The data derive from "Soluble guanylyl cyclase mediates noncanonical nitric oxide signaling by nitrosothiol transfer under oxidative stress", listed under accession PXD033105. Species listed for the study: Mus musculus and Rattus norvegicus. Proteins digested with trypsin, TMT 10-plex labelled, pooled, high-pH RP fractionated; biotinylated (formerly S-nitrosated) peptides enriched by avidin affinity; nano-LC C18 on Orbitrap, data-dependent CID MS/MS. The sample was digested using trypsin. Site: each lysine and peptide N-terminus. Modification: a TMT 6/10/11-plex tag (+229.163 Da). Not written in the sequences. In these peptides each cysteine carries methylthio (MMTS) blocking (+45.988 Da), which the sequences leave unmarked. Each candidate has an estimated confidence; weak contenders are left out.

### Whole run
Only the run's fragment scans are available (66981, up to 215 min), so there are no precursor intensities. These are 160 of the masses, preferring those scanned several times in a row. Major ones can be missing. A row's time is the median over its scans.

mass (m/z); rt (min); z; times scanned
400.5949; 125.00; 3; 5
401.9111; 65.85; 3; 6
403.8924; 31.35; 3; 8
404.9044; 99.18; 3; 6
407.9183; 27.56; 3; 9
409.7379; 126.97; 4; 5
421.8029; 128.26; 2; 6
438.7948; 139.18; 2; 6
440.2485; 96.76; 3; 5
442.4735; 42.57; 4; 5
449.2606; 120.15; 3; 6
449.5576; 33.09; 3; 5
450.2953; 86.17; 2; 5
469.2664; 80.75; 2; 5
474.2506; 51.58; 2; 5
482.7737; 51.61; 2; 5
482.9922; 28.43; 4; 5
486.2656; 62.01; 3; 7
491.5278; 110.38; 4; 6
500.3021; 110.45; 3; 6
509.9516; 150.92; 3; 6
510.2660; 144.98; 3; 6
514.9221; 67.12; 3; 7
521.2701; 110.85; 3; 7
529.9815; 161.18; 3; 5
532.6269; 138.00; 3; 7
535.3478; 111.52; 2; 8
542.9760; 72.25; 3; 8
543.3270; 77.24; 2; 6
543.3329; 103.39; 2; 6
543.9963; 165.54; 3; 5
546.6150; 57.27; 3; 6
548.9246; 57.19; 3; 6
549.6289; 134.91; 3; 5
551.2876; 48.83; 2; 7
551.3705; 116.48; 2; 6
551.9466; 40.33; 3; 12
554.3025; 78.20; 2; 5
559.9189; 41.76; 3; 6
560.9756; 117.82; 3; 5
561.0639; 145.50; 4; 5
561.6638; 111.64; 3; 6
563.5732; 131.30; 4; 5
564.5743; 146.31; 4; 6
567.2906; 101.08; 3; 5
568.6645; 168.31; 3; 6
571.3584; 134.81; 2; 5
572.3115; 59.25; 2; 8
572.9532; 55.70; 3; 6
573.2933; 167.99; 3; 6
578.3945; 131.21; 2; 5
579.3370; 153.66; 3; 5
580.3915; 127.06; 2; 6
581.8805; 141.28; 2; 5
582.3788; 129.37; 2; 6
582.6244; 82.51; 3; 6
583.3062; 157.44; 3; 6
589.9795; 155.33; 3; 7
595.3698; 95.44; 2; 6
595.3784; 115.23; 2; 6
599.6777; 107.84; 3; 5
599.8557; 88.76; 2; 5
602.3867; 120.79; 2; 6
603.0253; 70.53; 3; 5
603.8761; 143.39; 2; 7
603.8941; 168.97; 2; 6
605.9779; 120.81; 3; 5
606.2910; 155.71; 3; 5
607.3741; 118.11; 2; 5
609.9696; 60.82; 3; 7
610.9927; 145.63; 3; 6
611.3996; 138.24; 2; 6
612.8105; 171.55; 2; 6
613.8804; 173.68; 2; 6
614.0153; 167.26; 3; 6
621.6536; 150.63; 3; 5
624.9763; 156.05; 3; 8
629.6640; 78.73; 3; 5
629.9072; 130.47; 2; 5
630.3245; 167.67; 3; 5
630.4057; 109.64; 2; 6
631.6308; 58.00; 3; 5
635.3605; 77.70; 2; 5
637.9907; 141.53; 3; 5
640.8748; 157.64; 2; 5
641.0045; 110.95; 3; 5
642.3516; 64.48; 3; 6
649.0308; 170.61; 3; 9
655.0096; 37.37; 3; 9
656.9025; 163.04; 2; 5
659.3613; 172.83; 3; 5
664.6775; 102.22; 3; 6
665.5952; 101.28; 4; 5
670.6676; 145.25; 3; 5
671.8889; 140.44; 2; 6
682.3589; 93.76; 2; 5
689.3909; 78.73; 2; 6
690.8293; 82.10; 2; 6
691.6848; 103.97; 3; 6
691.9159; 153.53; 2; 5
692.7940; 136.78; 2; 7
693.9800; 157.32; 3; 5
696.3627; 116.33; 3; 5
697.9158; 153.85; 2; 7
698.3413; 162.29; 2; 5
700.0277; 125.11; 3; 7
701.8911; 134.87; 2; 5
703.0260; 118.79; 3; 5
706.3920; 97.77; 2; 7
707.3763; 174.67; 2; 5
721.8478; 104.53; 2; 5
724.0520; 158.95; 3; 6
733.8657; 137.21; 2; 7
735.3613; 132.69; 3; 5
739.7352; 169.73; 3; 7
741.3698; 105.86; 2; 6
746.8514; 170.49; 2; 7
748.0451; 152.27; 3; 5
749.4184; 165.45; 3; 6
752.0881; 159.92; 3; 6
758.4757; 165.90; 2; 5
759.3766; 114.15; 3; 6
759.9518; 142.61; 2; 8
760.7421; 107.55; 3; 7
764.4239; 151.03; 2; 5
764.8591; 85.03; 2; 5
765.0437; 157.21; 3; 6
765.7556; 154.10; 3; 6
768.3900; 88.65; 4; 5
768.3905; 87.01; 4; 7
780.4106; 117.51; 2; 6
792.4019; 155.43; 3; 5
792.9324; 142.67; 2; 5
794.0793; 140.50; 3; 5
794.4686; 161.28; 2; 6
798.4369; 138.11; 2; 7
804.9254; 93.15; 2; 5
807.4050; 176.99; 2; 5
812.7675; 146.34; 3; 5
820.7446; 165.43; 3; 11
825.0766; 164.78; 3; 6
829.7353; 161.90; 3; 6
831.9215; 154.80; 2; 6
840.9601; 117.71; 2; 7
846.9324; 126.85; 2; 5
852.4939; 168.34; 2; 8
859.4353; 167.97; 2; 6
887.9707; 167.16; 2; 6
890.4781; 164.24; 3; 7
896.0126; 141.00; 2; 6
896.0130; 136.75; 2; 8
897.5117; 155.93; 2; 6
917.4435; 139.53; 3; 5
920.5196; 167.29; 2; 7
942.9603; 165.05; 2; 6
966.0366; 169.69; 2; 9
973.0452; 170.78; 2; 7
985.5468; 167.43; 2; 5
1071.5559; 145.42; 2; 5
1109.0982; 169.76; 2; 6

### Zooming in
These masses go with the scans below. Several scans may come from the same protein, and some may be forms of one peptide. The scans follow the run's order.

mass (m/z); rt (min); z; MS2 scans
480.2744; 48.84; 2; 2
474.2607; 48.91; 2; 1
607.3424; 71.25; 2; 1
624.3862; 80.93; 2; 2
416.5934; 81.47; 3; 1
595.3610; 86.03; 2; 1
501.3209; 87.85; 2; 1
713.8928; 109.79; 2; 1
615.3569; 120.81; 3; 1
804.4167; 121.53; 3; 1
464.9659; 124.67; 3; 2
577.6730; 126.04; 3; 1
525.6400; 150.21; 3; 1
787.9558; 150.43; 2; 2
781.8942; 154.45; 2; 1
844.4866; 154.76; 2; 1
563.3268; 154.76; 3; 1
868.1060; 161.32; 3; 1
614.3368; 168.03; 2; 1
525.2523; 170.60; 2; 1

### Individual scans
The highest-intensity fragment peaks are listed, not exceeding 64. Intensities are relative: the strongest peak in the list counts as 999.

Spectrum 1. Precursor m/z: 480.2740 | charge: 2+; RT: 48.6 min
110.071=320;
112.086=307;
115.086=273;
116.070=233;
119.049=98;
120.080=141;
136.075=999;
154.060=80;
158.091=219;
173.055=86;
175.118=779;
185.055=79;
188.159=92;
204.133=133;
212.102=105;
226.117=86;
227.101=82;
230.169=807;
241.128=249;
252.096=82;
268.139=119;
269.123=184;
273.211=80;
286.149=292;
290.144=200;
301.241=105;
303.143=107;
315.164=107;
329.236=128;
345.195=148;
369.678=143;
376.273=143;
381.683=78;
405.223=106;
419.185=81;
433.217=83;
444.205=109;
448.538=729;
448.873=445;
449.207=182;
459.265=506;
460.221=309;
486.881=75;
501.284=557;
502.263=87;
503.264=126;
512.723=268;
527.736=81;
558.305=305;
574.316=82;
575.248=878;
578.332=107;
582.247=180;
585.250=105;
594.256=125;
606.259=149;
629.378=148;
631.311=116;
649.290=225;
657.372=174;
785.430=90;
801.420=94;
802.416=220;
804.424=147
Rank 1: VGDGVQR
Reliability: 95%
Peak assignments:
* 112.086 = imm R-NH3
* 158.091 = y1-NH3
* 175.118 = y1
* 230.169 = tag ion
* 286.149 = y2-NH3
* 301.241 = a1
* 329.236 = b1
* 459.265 = y4
* 501.284 = b3
* 558.305 = b4
* 629.378 = a5
* 631.311 = y6
* 657.372 = b5
* 785.430 = b6

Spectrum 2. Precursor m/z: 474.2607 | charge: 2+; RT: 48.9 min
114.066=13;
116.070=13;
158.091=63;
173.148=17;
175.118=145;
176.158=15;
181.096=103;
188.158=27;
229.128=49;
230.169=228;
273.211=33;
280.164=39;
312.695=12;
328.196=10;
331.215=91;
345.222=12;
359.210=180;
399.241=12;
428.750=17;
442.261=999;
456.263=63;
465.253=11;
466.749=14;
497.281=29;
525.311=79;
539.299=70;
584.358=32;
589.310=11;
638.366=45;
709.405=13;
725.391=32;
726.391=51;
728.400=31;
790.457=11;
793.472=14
Rank 1: no reliable match

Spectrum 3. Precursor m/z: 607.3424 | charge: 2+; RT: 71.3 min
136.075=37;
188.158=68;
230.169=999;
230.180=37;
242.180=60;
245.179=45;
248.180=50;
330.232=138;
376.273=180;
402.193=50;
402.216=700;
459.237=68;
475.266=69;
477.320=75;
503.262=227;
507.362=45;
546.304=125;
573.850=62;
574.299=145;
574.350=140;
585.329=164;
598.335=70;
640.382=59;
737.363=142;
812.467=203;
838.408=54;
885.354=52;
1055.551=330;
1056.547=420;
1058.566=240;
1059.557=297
Rank 1: GDTAYTK
Reliability: 99%
Peak assignments:
* 136.075 = imm Y
* 230.169 = tag ion
* 376.273 = y1
* 402.216 = b2
* 475.266 = a3
* 477.320 = y2
* 503.262 = b3
* 546.304 = a4
* 574.299 = b4
* 598.335 = precursor-H2O^2
* 640.382 = y3
* 737.363 = b5
* 812.467 = y5
* 838.408 = b6

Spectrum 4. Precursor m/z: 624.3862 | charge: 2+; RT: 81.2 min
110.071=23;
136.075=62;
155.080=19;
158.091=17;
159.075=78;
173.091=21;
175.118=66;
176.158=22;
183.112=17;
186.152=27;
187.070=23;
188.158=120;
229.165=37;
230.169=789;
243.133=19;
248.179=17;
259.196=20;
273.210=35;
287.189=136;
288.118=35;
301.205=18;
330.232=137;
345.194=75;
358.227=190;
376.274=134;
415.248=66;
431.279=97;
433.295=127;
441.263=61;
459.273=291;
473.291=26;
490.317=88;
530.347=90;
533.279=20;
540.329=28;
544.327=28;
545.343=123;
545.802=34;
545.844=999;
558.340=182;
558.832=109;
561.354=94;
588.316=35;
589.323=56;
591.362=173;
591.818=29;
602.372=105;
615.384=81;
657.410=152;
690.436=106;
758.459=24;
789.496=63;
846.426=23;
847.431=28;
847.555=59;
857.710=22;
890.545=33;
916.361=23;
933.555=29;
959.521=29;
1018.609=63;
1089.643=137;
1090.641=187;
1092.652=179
Rank 1: GATVVTGGK
Reliability: 99%
Peak assignments:
* 230.169 = tag ion
* 259.196 = a1
* 287.189 = b1
* 330.232 = a2
* 358.227 = b2
* 376.274 = y1
* 431.279 = a3
* 433.295 = y2
* 441.263 = b3-H2O
* 459.273 = b3
* 473.291 = y3-NH3
* 490.317 = y3
* 530.347 = a4
* 540.329 = b4-H2O
* 558.340 = b4
* 591.362 = y4
* 615.384 = precursor-H2O^2
* 657.410 = b5
* 690.436 = y5
* 758.459 = b6
* 789.496 = y6
* 890.545 = y7

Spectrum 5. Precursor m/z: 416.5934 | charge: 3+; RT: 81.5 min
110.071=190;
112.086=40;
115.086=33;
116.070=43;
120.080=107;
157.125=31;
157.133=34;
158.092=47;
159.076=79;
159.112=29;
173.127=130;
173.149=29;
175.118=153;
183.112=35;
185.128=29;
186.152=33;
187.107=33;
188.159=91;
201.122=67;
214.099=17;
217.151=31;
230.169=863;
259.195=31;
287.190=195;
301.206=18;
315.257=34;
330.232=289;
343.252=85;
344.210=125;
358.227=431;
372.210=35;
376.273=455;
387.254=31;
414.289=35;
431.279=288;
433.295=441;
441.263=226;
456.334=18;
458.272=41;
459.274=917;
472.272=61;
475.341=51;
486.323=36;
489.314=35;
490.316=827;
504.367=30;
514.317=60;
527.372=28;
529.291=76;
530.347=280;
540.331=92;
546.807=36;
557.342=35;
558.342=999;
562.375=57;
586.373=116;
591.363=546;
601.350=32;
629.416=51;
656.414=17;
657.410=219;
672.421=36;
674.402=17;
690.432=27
Same neutral mass as scan 4, in a different charge state and at about the same time. The peaks in common include scan 4's b3, b4, b5, y1, y2, y3, y4 and y5.
Rank 1: GATVVTGGK
Reliability: 99%
Peak assignments:
* 159.076 = internal-TG
* 173.127 = internal-TV-CO
* 183.112 = internal-TV-H2O
* 201.122 = internal-TV
* 217.151 = y2^2
* 230.169 = tag ion
* 259.195 = a1
* 287.190 = b1
* 330.232 = a2
* 358.227 = b2
* 376.273 = y1
* 431.279 = a3
* 433.295 = y2
* 441.263 = b3-H2O
* 459.274 = b3
* 490.316 = y3
* 530.347 = a4
* 540.331 = b4-H2O
* 558.342 = b4
* 591.363 = y4
* 629.416 = a5
* 657.410 = b5
* 672.421 = y5-H2O
* 690.432 = y5

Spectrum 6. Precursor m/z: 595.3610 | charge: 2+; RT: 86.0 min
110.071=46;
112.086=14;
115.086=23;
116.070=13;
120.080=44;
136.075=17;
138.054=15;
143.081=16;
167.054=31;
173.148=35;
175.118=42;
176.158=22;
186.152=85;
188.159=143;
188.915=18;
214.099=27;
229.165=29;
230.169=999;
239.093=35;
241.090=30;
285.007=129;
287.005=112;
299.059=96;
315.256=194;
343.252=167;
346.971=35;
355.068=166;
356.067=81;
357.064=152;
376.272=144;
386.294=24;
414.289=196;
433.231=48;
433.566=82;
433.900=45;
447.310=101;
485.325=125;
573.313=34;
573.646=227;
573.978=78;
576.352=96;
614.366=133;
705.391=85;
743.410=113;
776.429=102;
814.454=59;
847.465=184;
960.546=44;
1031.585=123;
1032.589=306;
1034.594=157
Rank 1: LAAEEAK
Reliability: 99%
Peak assignments:
* 230.169 = tag ion
* 315.256 = a1
* 343.252 = b1
* 376.272 = y1
* 386.294 = a2
* 414.289 = b2
* 447.310 = y2
* 485.325 = b3
* 576.352 = y3
* 614.366 = b4
* 705.391 = y4
* 743.410 = b5
* 776.429 = y5
* 847.465 = y6

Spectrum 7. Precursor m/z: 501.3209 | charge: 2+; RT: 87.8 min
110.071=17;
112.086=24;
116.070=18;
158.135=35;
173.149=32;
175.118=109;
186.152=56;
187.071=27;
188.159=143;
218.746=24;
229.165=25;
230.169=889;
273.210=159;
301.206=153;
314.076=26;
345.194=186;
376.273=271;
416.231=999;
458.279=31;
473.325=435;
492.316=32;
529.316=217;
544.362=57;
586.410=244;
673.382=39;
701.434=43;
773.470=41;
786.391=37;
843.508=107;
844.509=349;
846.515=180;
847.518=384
Rank 1: unassigned

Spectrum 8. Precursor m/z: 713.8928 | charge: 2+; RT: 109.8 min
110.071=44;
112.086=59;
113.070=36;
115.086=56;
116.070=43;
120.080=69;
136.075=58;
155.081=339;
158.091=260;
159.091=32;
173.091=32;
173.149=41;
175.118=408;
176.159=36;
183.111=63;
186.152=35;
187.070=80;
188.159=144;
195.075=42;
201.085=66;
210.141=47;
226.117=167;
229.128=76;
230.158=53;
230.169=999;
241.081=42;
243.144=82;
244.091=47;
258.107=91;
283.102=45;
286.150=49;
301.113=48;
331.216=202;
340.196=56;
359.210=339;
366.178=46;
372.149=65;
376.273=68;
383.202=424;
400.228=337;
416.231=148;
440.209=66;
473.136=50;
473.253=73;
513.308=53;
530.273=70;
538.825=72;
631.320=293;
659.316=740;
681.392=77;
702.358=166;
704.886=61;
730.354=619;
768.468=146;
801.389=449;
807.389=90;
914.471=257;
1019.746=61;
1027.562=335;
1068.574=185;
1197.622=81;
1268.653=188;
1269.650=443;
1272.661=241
Rank 1: EGGGEAALLPGAR
Reliability: 99%
Peak assignments:
* 112.086 = imm R-NH3
* 155.081 = internal-PG
* 158.091 = y1-NH3
* 173.091 = internal-EA-CO
* 175.118 = y1
* 187.070 = internal-GE
* 201.085 = internal-EA
* 226.117 = internal-PGA
* 229.128 = y2-NH3
* 230.169 = tag ion
* 244.091 = internal-GGE
* 258.107 = internal-GEA
* 286.150 = y3-NH3
* 301.113 = internal-GGGE
* 331.216 = a1
* 359.210 = b1
* 383.202 = y4-NH3
* 400.228 = y4
* 416.231 = b2
* 473.253 = b3
* 513.308 = y5
* 530.273 = b4
* 631.320 = a5
* 659.316 = b5
* 702.358 = a6
* 704.886 = precursor-H2O^2
* 730.354 = b6
* 768.468 = y8
* 801.389 = b7
* 914.471 = b8
* 1027.562 = b9
* 1068.574 = y12

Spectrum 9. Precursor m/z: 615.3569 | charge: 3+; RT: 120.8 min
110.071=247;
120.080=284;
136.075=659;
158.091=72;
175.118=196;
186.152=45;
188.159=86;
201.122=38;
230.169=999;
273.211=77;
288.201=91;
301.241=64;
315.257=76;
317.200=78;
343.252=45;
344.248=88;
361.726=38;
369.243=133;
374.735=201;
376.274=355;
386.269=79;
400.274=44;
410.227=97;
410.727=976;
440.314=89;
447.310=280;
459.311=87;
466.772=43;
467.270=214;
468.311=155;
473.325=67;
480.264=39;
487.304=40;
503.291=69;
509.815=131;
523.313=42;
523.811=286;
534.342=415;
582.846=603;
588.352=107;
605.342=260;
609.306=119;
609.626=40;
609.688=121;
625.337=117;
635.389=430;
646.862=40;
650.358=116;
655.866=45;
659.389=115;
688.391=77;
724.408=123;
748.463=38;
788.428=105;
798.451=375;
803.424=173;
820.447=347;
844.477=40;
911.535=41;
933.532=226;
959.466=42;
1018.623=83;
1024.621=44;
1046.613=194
Rank 1: RVYGDIIYTSAK
Reliability: 99%
Peak assignments:
* 136.075 = imm Y
* 230.169 = tag ion
* 376.274 = y1
* 386.269 = b1
* 410.727 = b5^2
* 447.310 = y2
* 467.270 = b6^2
* 468.311 = b2-NH3
* 523.811 = b7^2
* 534.342 = y3
* 605.342 = b8^2
* 609.688 = precursor-NH3^3
* 635.389 = y4
* 646.862 = b9-H2O^2
* 655.866 = b9^2
* 688.391 = b4-NH3
* 798.451 = y5
* 803.424 = b5-NH3
* 820.447 = b5
* 911.535 = y6
* 933.532 = b6
* 1018.623 = a7
* 1024.621 = y7
* 1046.613 = b7

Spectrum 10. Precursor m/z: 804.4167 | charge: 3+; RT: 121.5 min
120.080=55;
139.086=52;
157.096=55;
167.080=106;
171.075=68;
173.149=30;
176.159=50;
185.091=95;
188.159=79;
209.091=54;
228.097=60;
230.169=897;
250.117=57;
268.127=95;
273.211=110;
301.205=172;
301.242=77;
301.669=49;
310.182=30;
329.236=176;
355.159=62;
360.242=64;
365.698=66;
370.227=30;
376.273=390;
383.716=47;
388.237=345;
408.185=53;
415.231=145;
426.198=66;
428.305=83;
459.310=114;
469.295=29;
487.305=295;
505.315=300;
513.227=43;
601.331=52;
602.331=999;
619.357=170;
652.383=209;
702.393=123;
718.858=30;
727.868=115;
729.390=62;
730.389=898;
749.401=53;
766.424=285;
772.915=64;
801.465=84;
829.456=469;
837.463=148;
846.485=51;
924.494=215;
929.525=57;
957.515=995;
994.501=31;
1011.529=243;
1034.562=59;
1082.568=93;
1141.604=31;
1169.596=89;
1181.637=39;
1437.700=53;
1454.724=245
Rank 1: ASVDQVQPSTSASSANFEK
Reliability: 99%
Peak assignments:
* 120.080 = imm F
* 157.096 = internal-PS-CO
* 167.080 = internal-PS-H2O
* 185.091 = internal-PS
* 230.169 = tag ion
* 273.211 = a1
* 301.205 = b1
* 360.242 = a2
* 370.227 = b2-H2O
* 376.273 = y1
* 383.716 = y4^2
* 388.237 = b2
* 459.310 = a3
* 469.295 = b3-H2O
* 487.305 = b3
* 505.315 = y2
* 602.331 = b4
* 652.383 = y3
* 702.393 = a5
* 718.858 = y12-H2O^2
* 727.868 = y12^2
* 730.389 = b5
* 749.401 = y4-NH3
* 766.424 = y4
* 801.465 = a6
* 829.456 = b6
* 837.463 = y5
* 924.494 = y6
* 929.525 = a7
* 957.515 = b7
* 994.501 = y7-NH3
* 1011.529 = y7
* 1082.568 = y8
* 1141.604 = b9
* 1169.596 = y9
* 1437.700 = y12-NH3
* 1454.724 = y12

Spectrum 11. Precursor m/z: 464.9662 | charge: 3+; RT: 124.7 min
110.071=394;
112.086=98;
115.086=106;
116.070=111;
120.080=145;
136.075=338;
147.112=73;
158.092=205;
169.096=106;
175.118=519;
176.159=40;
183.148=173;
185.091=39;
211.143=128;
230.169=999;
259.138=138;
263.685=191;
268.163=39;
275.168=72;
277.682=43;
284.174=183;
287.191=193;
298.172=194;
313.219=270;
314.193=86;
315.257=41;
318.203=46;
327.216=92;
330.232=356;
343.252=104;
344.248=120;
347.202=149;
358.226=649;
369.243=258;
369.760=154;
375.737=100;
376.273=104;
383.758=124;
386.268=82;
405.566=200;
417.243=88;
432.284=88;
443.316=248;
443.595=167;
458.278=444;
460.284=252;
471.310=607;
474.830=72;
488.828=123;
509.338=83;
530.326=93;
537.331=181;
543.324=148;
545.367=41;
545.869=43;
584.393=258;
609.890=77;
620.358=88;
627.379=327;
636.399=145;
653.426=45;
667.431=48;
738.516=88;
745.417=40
Rank 1: RPAVLPLLER
Reliability: 99%
Peak assignments:
* 112.086 = imm R-NH3
* 158.092 = y1-NH3
* 175.118 = y1
* 230.169 = tag ion
* 268.163 = internal-PAV
* 277.682 = b3^2
* 314.193 = y5^2
* 327.216 = b4^2
* 383.758 = b5^2
* 386.268 = b1
* 417.243 = y3
* 432.284 = b6^2
* 488.828 = b7^2
* 530.326 = y4
* 537.331 = b3-NH3
* 545.367 = b8^2
* 545.869 = b8^2 13C
* 609.890 = b9^2
* 627.379 = y5
* 636.399 = b4-NH3
* 653.426 = b4

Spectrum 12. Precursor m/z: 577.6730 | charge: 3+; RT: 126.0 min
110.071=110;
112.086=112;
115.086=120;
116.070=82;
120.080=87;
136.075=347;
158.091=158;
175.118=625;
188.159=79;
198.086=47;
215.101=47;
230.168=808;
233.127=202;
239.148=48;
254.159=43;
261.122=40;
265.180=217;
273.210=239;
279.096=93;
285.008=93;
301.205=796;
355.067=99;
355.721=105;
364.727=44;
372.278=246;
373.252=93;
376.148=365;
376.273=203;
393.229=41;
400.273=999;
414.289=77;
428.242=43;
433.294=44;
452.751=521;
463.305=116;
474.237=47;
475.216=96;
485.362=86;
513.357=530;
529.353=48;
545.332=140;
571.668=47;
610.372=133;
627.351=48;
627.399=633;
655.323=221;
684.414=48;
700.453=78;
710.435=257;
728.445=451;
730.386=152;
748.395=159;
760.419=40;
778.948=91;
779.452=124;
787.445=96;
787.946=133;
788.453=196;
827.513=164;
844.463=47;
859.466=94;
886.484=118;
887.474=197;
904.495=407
Rank 1: AVINTVPYDVVRR
Reliability: 99%
Peak assignments:
* 112.086 = imm R-NH3
* 136.075 = imm Y
* 158.091 = y1-NH3
* 175.118 = y1
* 215.101 = internal-DV
* 230.168 = tag ion
* 233.127 = internal-PY-CO
* 261.122 = internal-PY
* 265.180 = y4^2
* 273.210 = a1
* 279.096 = internal-YD
* 301.205 = b1
* 372.278 = a2
* 376.148 = internal-PYD
* 400.273 = b2
* 452.751 = y7^2
* 475.216 = internal-VPYD
* 485.362 = a3
* 513.357 = b3
* 529.353 = y4
* 571.668 = precursor-H2O^3
* 610.372 = b4-NH3
* 627.351 = y5-NH3
* 627.399 = b4
* 700.453 = a5
* 710.435 = b5-H2O
* 728.445 = b5
* 730.386 = internal-PYDVVR
* 778.948 = b12^2
* 779.452 = b12^2 13C
* 827.513 = b6
* 886.484 = y7-H2O
* 887.474 = y7-NH3
* 904.495 = y7

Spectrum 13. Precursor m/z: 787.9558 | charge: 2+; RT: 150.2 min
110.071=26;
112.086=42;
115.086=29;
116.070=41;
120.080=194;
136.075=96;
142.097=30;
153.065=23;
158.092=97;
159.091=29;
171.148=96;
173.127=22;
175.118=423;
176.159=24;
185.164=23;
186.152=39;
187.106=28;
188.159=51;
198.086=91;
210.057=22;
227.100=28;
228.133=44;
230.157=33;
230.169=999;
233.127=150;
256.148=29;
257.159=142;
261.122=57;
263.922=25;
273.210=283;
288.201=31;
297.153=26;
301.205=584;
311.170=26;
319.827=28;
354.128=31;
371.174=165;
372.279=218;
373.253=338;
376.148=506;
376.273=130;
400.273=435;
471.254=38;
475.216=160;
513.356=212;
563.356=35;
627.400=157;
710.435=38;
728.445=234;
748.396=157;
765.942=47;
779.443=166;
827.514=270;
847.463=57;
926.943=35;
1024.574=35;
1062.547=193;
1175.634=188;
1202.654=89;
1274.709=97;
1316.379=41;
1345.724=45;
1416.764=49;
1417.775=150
Relative to scan 12, the neutral mass is about 156.10 Da lighter. Shared peaks include that scan's b1, b2, b3, b4, b5, b6 and y1. Moved by the same mass: that scan's y4 to 373.253 (y3 here), y7 to 748.396 (y6 here).
Rank 1: AVINTVPYDVVR
Reliability: 99%
Peak assignments:
* 112.086 = imm R-NH3
* 136.075 = imm Y
* 158.092 = y1-NH3
* 175.118 = y1
* 228.133 = internal-IN
* 230.169 = tag ion
* 233.127 = internal-PY-CO
* 257.159 = y2-NH3
* 261.122 = internal-PY
* 273.210 = a1
* 301.205 = b1
* 372.279 = a2
* 373.253 = y3
* 376.148 = internal-PYD
* 400.273 = b2
* 471.254 = y4-NH3
* 475.216 = internal-VPYD
* 513.356 = b3
* 627.400 = b4
* 710.435 = b5-H2O
* 728.445 = b5
* 748.396 = y6
* 779.443 = precursor-NH3^2
* 827.514 = b6
* 847.463 = y7
* 1062.547 = y9
* 1175.634 = y10
* 1202.654 = b9
* 1274.709 = y11

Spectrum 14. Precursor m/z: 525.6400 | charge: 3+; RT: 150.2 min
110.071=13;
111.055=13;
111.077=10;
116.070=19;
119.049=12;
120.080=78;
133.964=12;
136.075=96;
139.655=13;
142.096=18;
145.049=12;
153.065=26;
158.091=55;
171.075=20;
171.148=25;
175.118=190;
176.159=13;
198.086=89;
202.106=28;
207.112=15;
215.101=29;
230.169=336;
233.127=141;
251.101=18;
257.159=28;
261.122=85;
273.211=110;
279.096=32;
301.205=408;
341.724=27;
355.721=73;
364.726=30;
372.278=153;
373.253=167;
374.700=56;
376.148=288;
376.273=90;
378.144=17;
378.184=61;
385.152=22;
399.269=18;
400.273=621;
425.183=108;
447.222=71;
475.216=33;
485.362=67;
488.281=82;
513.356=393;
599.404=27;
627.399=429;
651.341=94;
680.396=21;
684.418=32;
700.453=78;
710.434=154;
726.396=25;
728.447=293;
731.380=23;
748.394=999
Same neutral mass as scan 13, in a different charge state and at about the same time. Recurring here: that scan's b1, b2, b3, b4, b5, y1, y3 and y6.
Rank 1: AVINTVPYDVVR
Reliability: 99%
Peak assignments:
* 136.075 = imm Y
* 158.091 = y1-NH3
* 175.118 = y1
* 215.101 = internal-DV
* 230.169 = tag ion
* 233.127 = internal-PY-CO
* 251.101 = internal-YD-CO
* 257.159 = y2-NH3
* 261.122 = internal-PY
* 273.211 = a1
* 279.096 = internal-YD
* 301.205 = b1
* 372.278 = a2
* 373.253 = y3
* 374.700 = y6^2
* 376.148 = internal-PYD
* 400.273 = b2
* 475.216 = internal-VPYD
* 485.362 = a3
* 488.281 = y4
* 513.356 = b3
* 599.404 = a4
* 627.399 = b4
* 651.341 = y5
* 700.453 = a5
* 710.434 = b5-H2O
* 728.447 = b5
* 748.394 = y6

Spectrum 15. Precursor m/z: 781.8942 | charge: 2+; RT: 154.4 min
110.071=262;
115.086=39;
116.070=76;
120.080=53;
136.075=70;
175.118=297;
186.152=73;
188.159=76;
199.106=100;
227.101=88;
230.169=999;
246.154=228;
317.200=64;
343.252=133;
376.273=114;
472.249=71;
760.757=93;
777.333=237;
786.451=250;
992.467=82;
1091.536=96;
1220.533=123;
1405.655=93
Rank 1: LGTVADCGVPEAR
Reliability: 99%
Peak assignments:
* 175.118 = y1
* 199.106 = internal-PE-CO
* 227.101 = internal-PE
* 230.169 = tag ion
* 246.154 = y2
* 343.252 = b1
* 472.249 = y4
* 777.333 = y7
* 786.451 = b6
* 992.467 = b8
* 1091.536 = b9
* 1220.533 = y12

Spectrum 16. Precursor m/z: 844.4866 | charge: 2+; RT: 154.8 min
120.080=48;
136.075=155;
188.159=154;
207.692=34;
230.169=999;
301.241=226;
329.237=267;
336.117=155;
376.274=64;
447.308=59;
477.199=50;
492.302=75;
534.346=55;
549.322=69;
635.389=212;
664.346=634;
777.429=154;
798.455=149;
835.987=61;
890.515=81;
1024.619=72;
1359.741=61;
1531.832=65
Against scan 9, the neutral mass is about 156.09 Da lighter. Recurring here: that scan's y1, y2, y3, y4, y5 and y7. Shifted by that mass: that scan's b5 to 664.346 (b4 here), b6 to 777.429 (b5 here), b7 to 890.515 (b6 here).
Rank 1: VYGDIIYTSAK
Reliability: 99%
Peak assignments:
* 136.075 = imm Y
* 230.169 = tag ion
* 301.241 = a1
* 329.237 = b1
* 336.117 = internal-YGD
* 376.274 = y1
* 447.308 = y2
* 492.302 = b2
* 534.346 = y3
* 549.322 = b3
* 635.389 = y4
* 664.346 = b4
* 777.429 = b5
* 798.455 = y5
* 890.515 = b6
* 1024.619 = y7
* 1359.741 = y10

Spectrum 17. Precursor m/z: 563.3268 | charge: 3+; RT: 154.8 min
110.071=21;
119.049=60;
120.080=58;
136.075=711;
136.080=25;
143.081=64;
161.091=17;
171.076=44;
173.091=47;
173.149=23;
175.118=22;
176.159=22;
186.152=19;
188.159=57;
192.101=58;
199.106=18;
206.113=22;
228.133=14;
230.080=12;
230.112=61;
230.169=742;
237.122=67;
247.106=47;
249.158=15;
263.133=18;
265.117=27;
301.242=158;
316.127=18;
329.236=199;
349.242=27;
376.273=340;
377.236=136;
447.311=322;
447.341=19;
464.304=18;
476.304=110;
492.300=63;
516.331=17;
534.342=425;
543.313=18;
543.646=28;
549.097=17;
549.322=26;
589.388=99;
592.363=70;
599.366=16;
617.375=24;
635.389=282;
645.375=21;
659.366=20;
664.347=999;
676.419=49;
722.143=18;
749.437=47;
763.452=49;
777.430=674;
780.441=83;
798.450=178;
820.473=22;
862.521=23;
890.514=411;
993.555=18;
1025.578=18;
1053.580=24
Same neutral mass as scan 16, at another charge and at about the same time. The peaks in common include scan 16's b4, b5, b6, y1, y2, y3, y4 and y5.
Rank 1: VYGDIIYTSAK
Reliability: 99%
Peak assignments:
* 136.075 = imm Y
* 230.169 = tag ion
* 237.122 = internal-YT-CO
* 247.106 = internal-YT-H2O
* 265.117 = internal-YT
* 301.242 = a1
* 329.236 = b1
* 376.273 = y1
* 447.311 = y2
* 464.304 = a2
* 492.300 = b2
* 516.331 = y3-H2O
* 534.342 = y3
* 549.322 = b3
* 617.375 = y4-H2O
* 635.389 = y4
* 664.347 = b4
* 749.437 = a5
* 777.430 = b5
* 780.441 = y5-H2O
* 798.450 = y5
* 862.521 = a6
* 890.514 = b6
* 1025.578 = a7
* 1053.580 = b7

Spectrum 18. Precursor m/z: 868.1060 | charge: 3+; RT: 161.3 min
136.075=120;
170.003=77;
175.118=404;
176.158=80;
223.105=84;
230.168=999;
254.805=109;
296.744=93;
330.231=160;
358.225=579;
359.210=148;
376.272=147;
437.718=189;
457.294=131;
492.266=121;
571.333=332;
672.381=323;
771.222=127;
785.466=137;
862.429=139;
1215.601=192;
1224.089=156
Rank 1: QVNTISEAIVAEEDEEGRLDR
Reliability: 90%
Peak assignments:
* 175.118 = y1
* 230.168 = tag ion
* 330.231 = a1
* 358.225 = b1
* 437.718 = y7^2
* 457.294 = b2
* 571.333 = b3
* 672.381 = b4
* 785.466 = b5
* 862.429 = precursor-NH3^3

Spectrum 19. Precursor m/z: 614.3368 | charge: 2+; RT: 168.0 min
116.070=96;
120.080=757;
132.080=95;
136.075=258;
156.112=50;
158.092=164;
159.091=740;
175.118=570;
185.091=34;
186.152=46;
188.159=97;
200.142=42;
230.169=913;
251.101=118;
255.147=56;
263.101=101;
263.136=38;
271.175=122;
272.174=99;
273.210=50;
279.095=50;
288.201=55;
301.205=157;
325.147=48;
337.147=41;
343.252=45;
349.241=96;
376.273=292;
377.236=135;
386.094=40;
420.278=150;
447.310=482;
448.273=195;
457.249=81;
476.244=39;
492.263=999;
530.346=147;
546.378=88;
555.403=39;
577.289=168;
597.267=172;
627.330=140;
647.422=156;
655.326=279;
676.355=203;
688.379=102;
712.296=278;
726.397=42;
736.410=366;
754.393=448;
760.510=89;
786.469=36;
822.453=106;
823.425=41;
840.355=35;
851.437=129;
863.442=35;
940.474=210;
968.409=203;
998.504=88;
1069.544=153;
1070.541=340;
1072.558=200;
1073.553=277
Rank 1: FDYVWLR
Reliability: 99%
Peak assignments:
* 120.080 = imm F
* 136.075 = imm Y
* 158.092 = y1-NH3
* 159.091 = imm W
* 175.118 = y1
* 230.169 = tag ion
* 251.101 = internal-DY-CO
* 263.136 = internal-YV
* 271.175 = y2-NH3
* 279.095 = internal-DY
* 288.201 = y2
* 349.241 = a1
* 377.236 = b1
* 457.249 = y3-NH3
* 492.263 = b2
* 627.330 = a3
* 655.326 = b3
* 726.397 = a4
* 736.410 = y5
* 754.393 = b4
* 851.437 = y6
* 940.474 = b5

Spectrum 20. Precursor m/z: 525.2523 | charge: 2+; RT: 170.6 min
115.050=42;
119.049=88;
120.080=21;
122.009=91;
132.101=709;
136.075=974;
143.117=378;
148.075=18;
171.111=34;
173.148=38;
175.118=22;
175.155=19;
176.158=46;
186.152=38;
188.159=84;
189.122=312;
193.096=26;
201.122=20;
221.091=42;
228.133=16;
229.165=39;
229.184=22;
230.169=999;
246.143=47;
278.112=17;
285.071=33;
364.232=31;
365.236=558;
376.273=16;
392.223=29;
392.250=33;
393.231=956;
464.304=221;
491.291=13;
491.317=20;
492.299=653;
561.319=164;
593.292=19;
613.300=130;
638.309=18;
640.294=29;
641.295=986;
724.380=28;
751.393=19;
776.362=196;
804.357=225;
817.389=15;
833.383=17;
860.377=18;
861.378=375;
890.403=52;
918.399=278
Rank 1: YVCYGGL
Reliability: 99%
Peak assignments:
* 115.050 = internal-GG
* 132.101 = y1
* 136.075 = imm Y
* 171.111 = y2-H2O
* 189.122 = y2
* 193.096 = internal-YG-CO
* 221.091 = internal-YG
* 228.133 = y3-H2O
* 230.169 = tag ion
* 246.143 = y3
* 278.112 = internal-YGG
* 365.236 = a1
* 393.231 = b1
* 464.304 = a2
* 492.299 = b2
* 613.300 = a3
* 641.295 = b3
* 776.362 = a4
* 804.357 = b4
* 833.383 = a5
* 861.378 = b5
* 890.403 = a6
* 918.399 = b6

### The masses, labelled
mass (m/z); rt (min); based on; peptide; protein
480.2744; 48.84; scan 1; VGDGVQR; Mcl1
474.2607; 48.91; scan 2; unknown; -
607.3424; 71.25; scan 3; GDTAYTK; Tmlhe
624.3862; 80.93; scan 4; GATVVTGGK; Aldh5a1
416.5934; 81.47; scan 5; GATVVTGGK; Aldh5a1
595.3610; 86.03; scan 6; LAAEEAK; Mcl1
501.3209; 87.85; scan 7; unknown; -
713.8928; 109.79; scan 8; EGGGEAALLPGAR; Mcl1
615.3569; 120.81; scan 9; RVYGDIIYTSAK; Aldh5a1
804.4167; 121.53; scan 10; ASVDQVQPSTSASSANFEK; Znf830
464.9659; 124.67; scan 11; RPAVLPLLER; Mcl1
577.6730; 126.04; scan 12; AVINTVPYDVVRR; Tmlhe
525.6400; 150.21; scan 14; AVINTVPYDVVR; Tmlhe
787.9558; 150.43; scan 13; AVINTVPYDVVR; Tmlhe
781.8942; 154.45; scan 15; LGTVADCGVPEAR; Aldh5a1
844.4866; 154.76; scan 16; VYGDIIYTSAK; Aldh5a1
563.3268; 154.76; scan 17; VYGDIIYTSAK; Aldh5a1
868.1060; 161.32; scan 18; QVNTISEAIVAEEDEEGRLDR; Znf830
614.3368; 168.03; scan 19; FDYVWLR; Tmlhe
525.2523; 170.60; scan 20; YVCYGGL; Aldh5a1

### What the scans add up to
- Scans 1, 6, 8 and 11: 4 peptides of Induced myeloid leukemia cell differentiation protein Mcl-1 homolog (Mcl1, Q9Z1P3, Rattus norvegicus). These scans cover residues 33-39, 43-55, 117-126 and 196-202 of its 330 residues.
- Scans 3, 12, 13, 14 and 19: 4 peptides of Trimethyllysine dioxygenase, mitochondrial (Tmlhe, Q91ZW6, Rattus norvegicus). These scans cover residues 71-77, 230-236 and 339-351 of its 421 residues.
- Scans 4, 5, 9, 15, 16, 17 and 20: 5 peptides of Succinate-semialdehyde dehydrogenase, mitochondrial (Aldh5a1, P51650, Rattus norvegicus). These scans cover residues 75-87, 161-172, 391-399 and 517-523 of its 523 residues.
- Scans 10 and 18: 2 peptides of Zinc finger protein 830 (Znf830, Q3MHS2, Rattus norvegicus). These scans cover residues 118-136 and 281-301 of its 370 residues.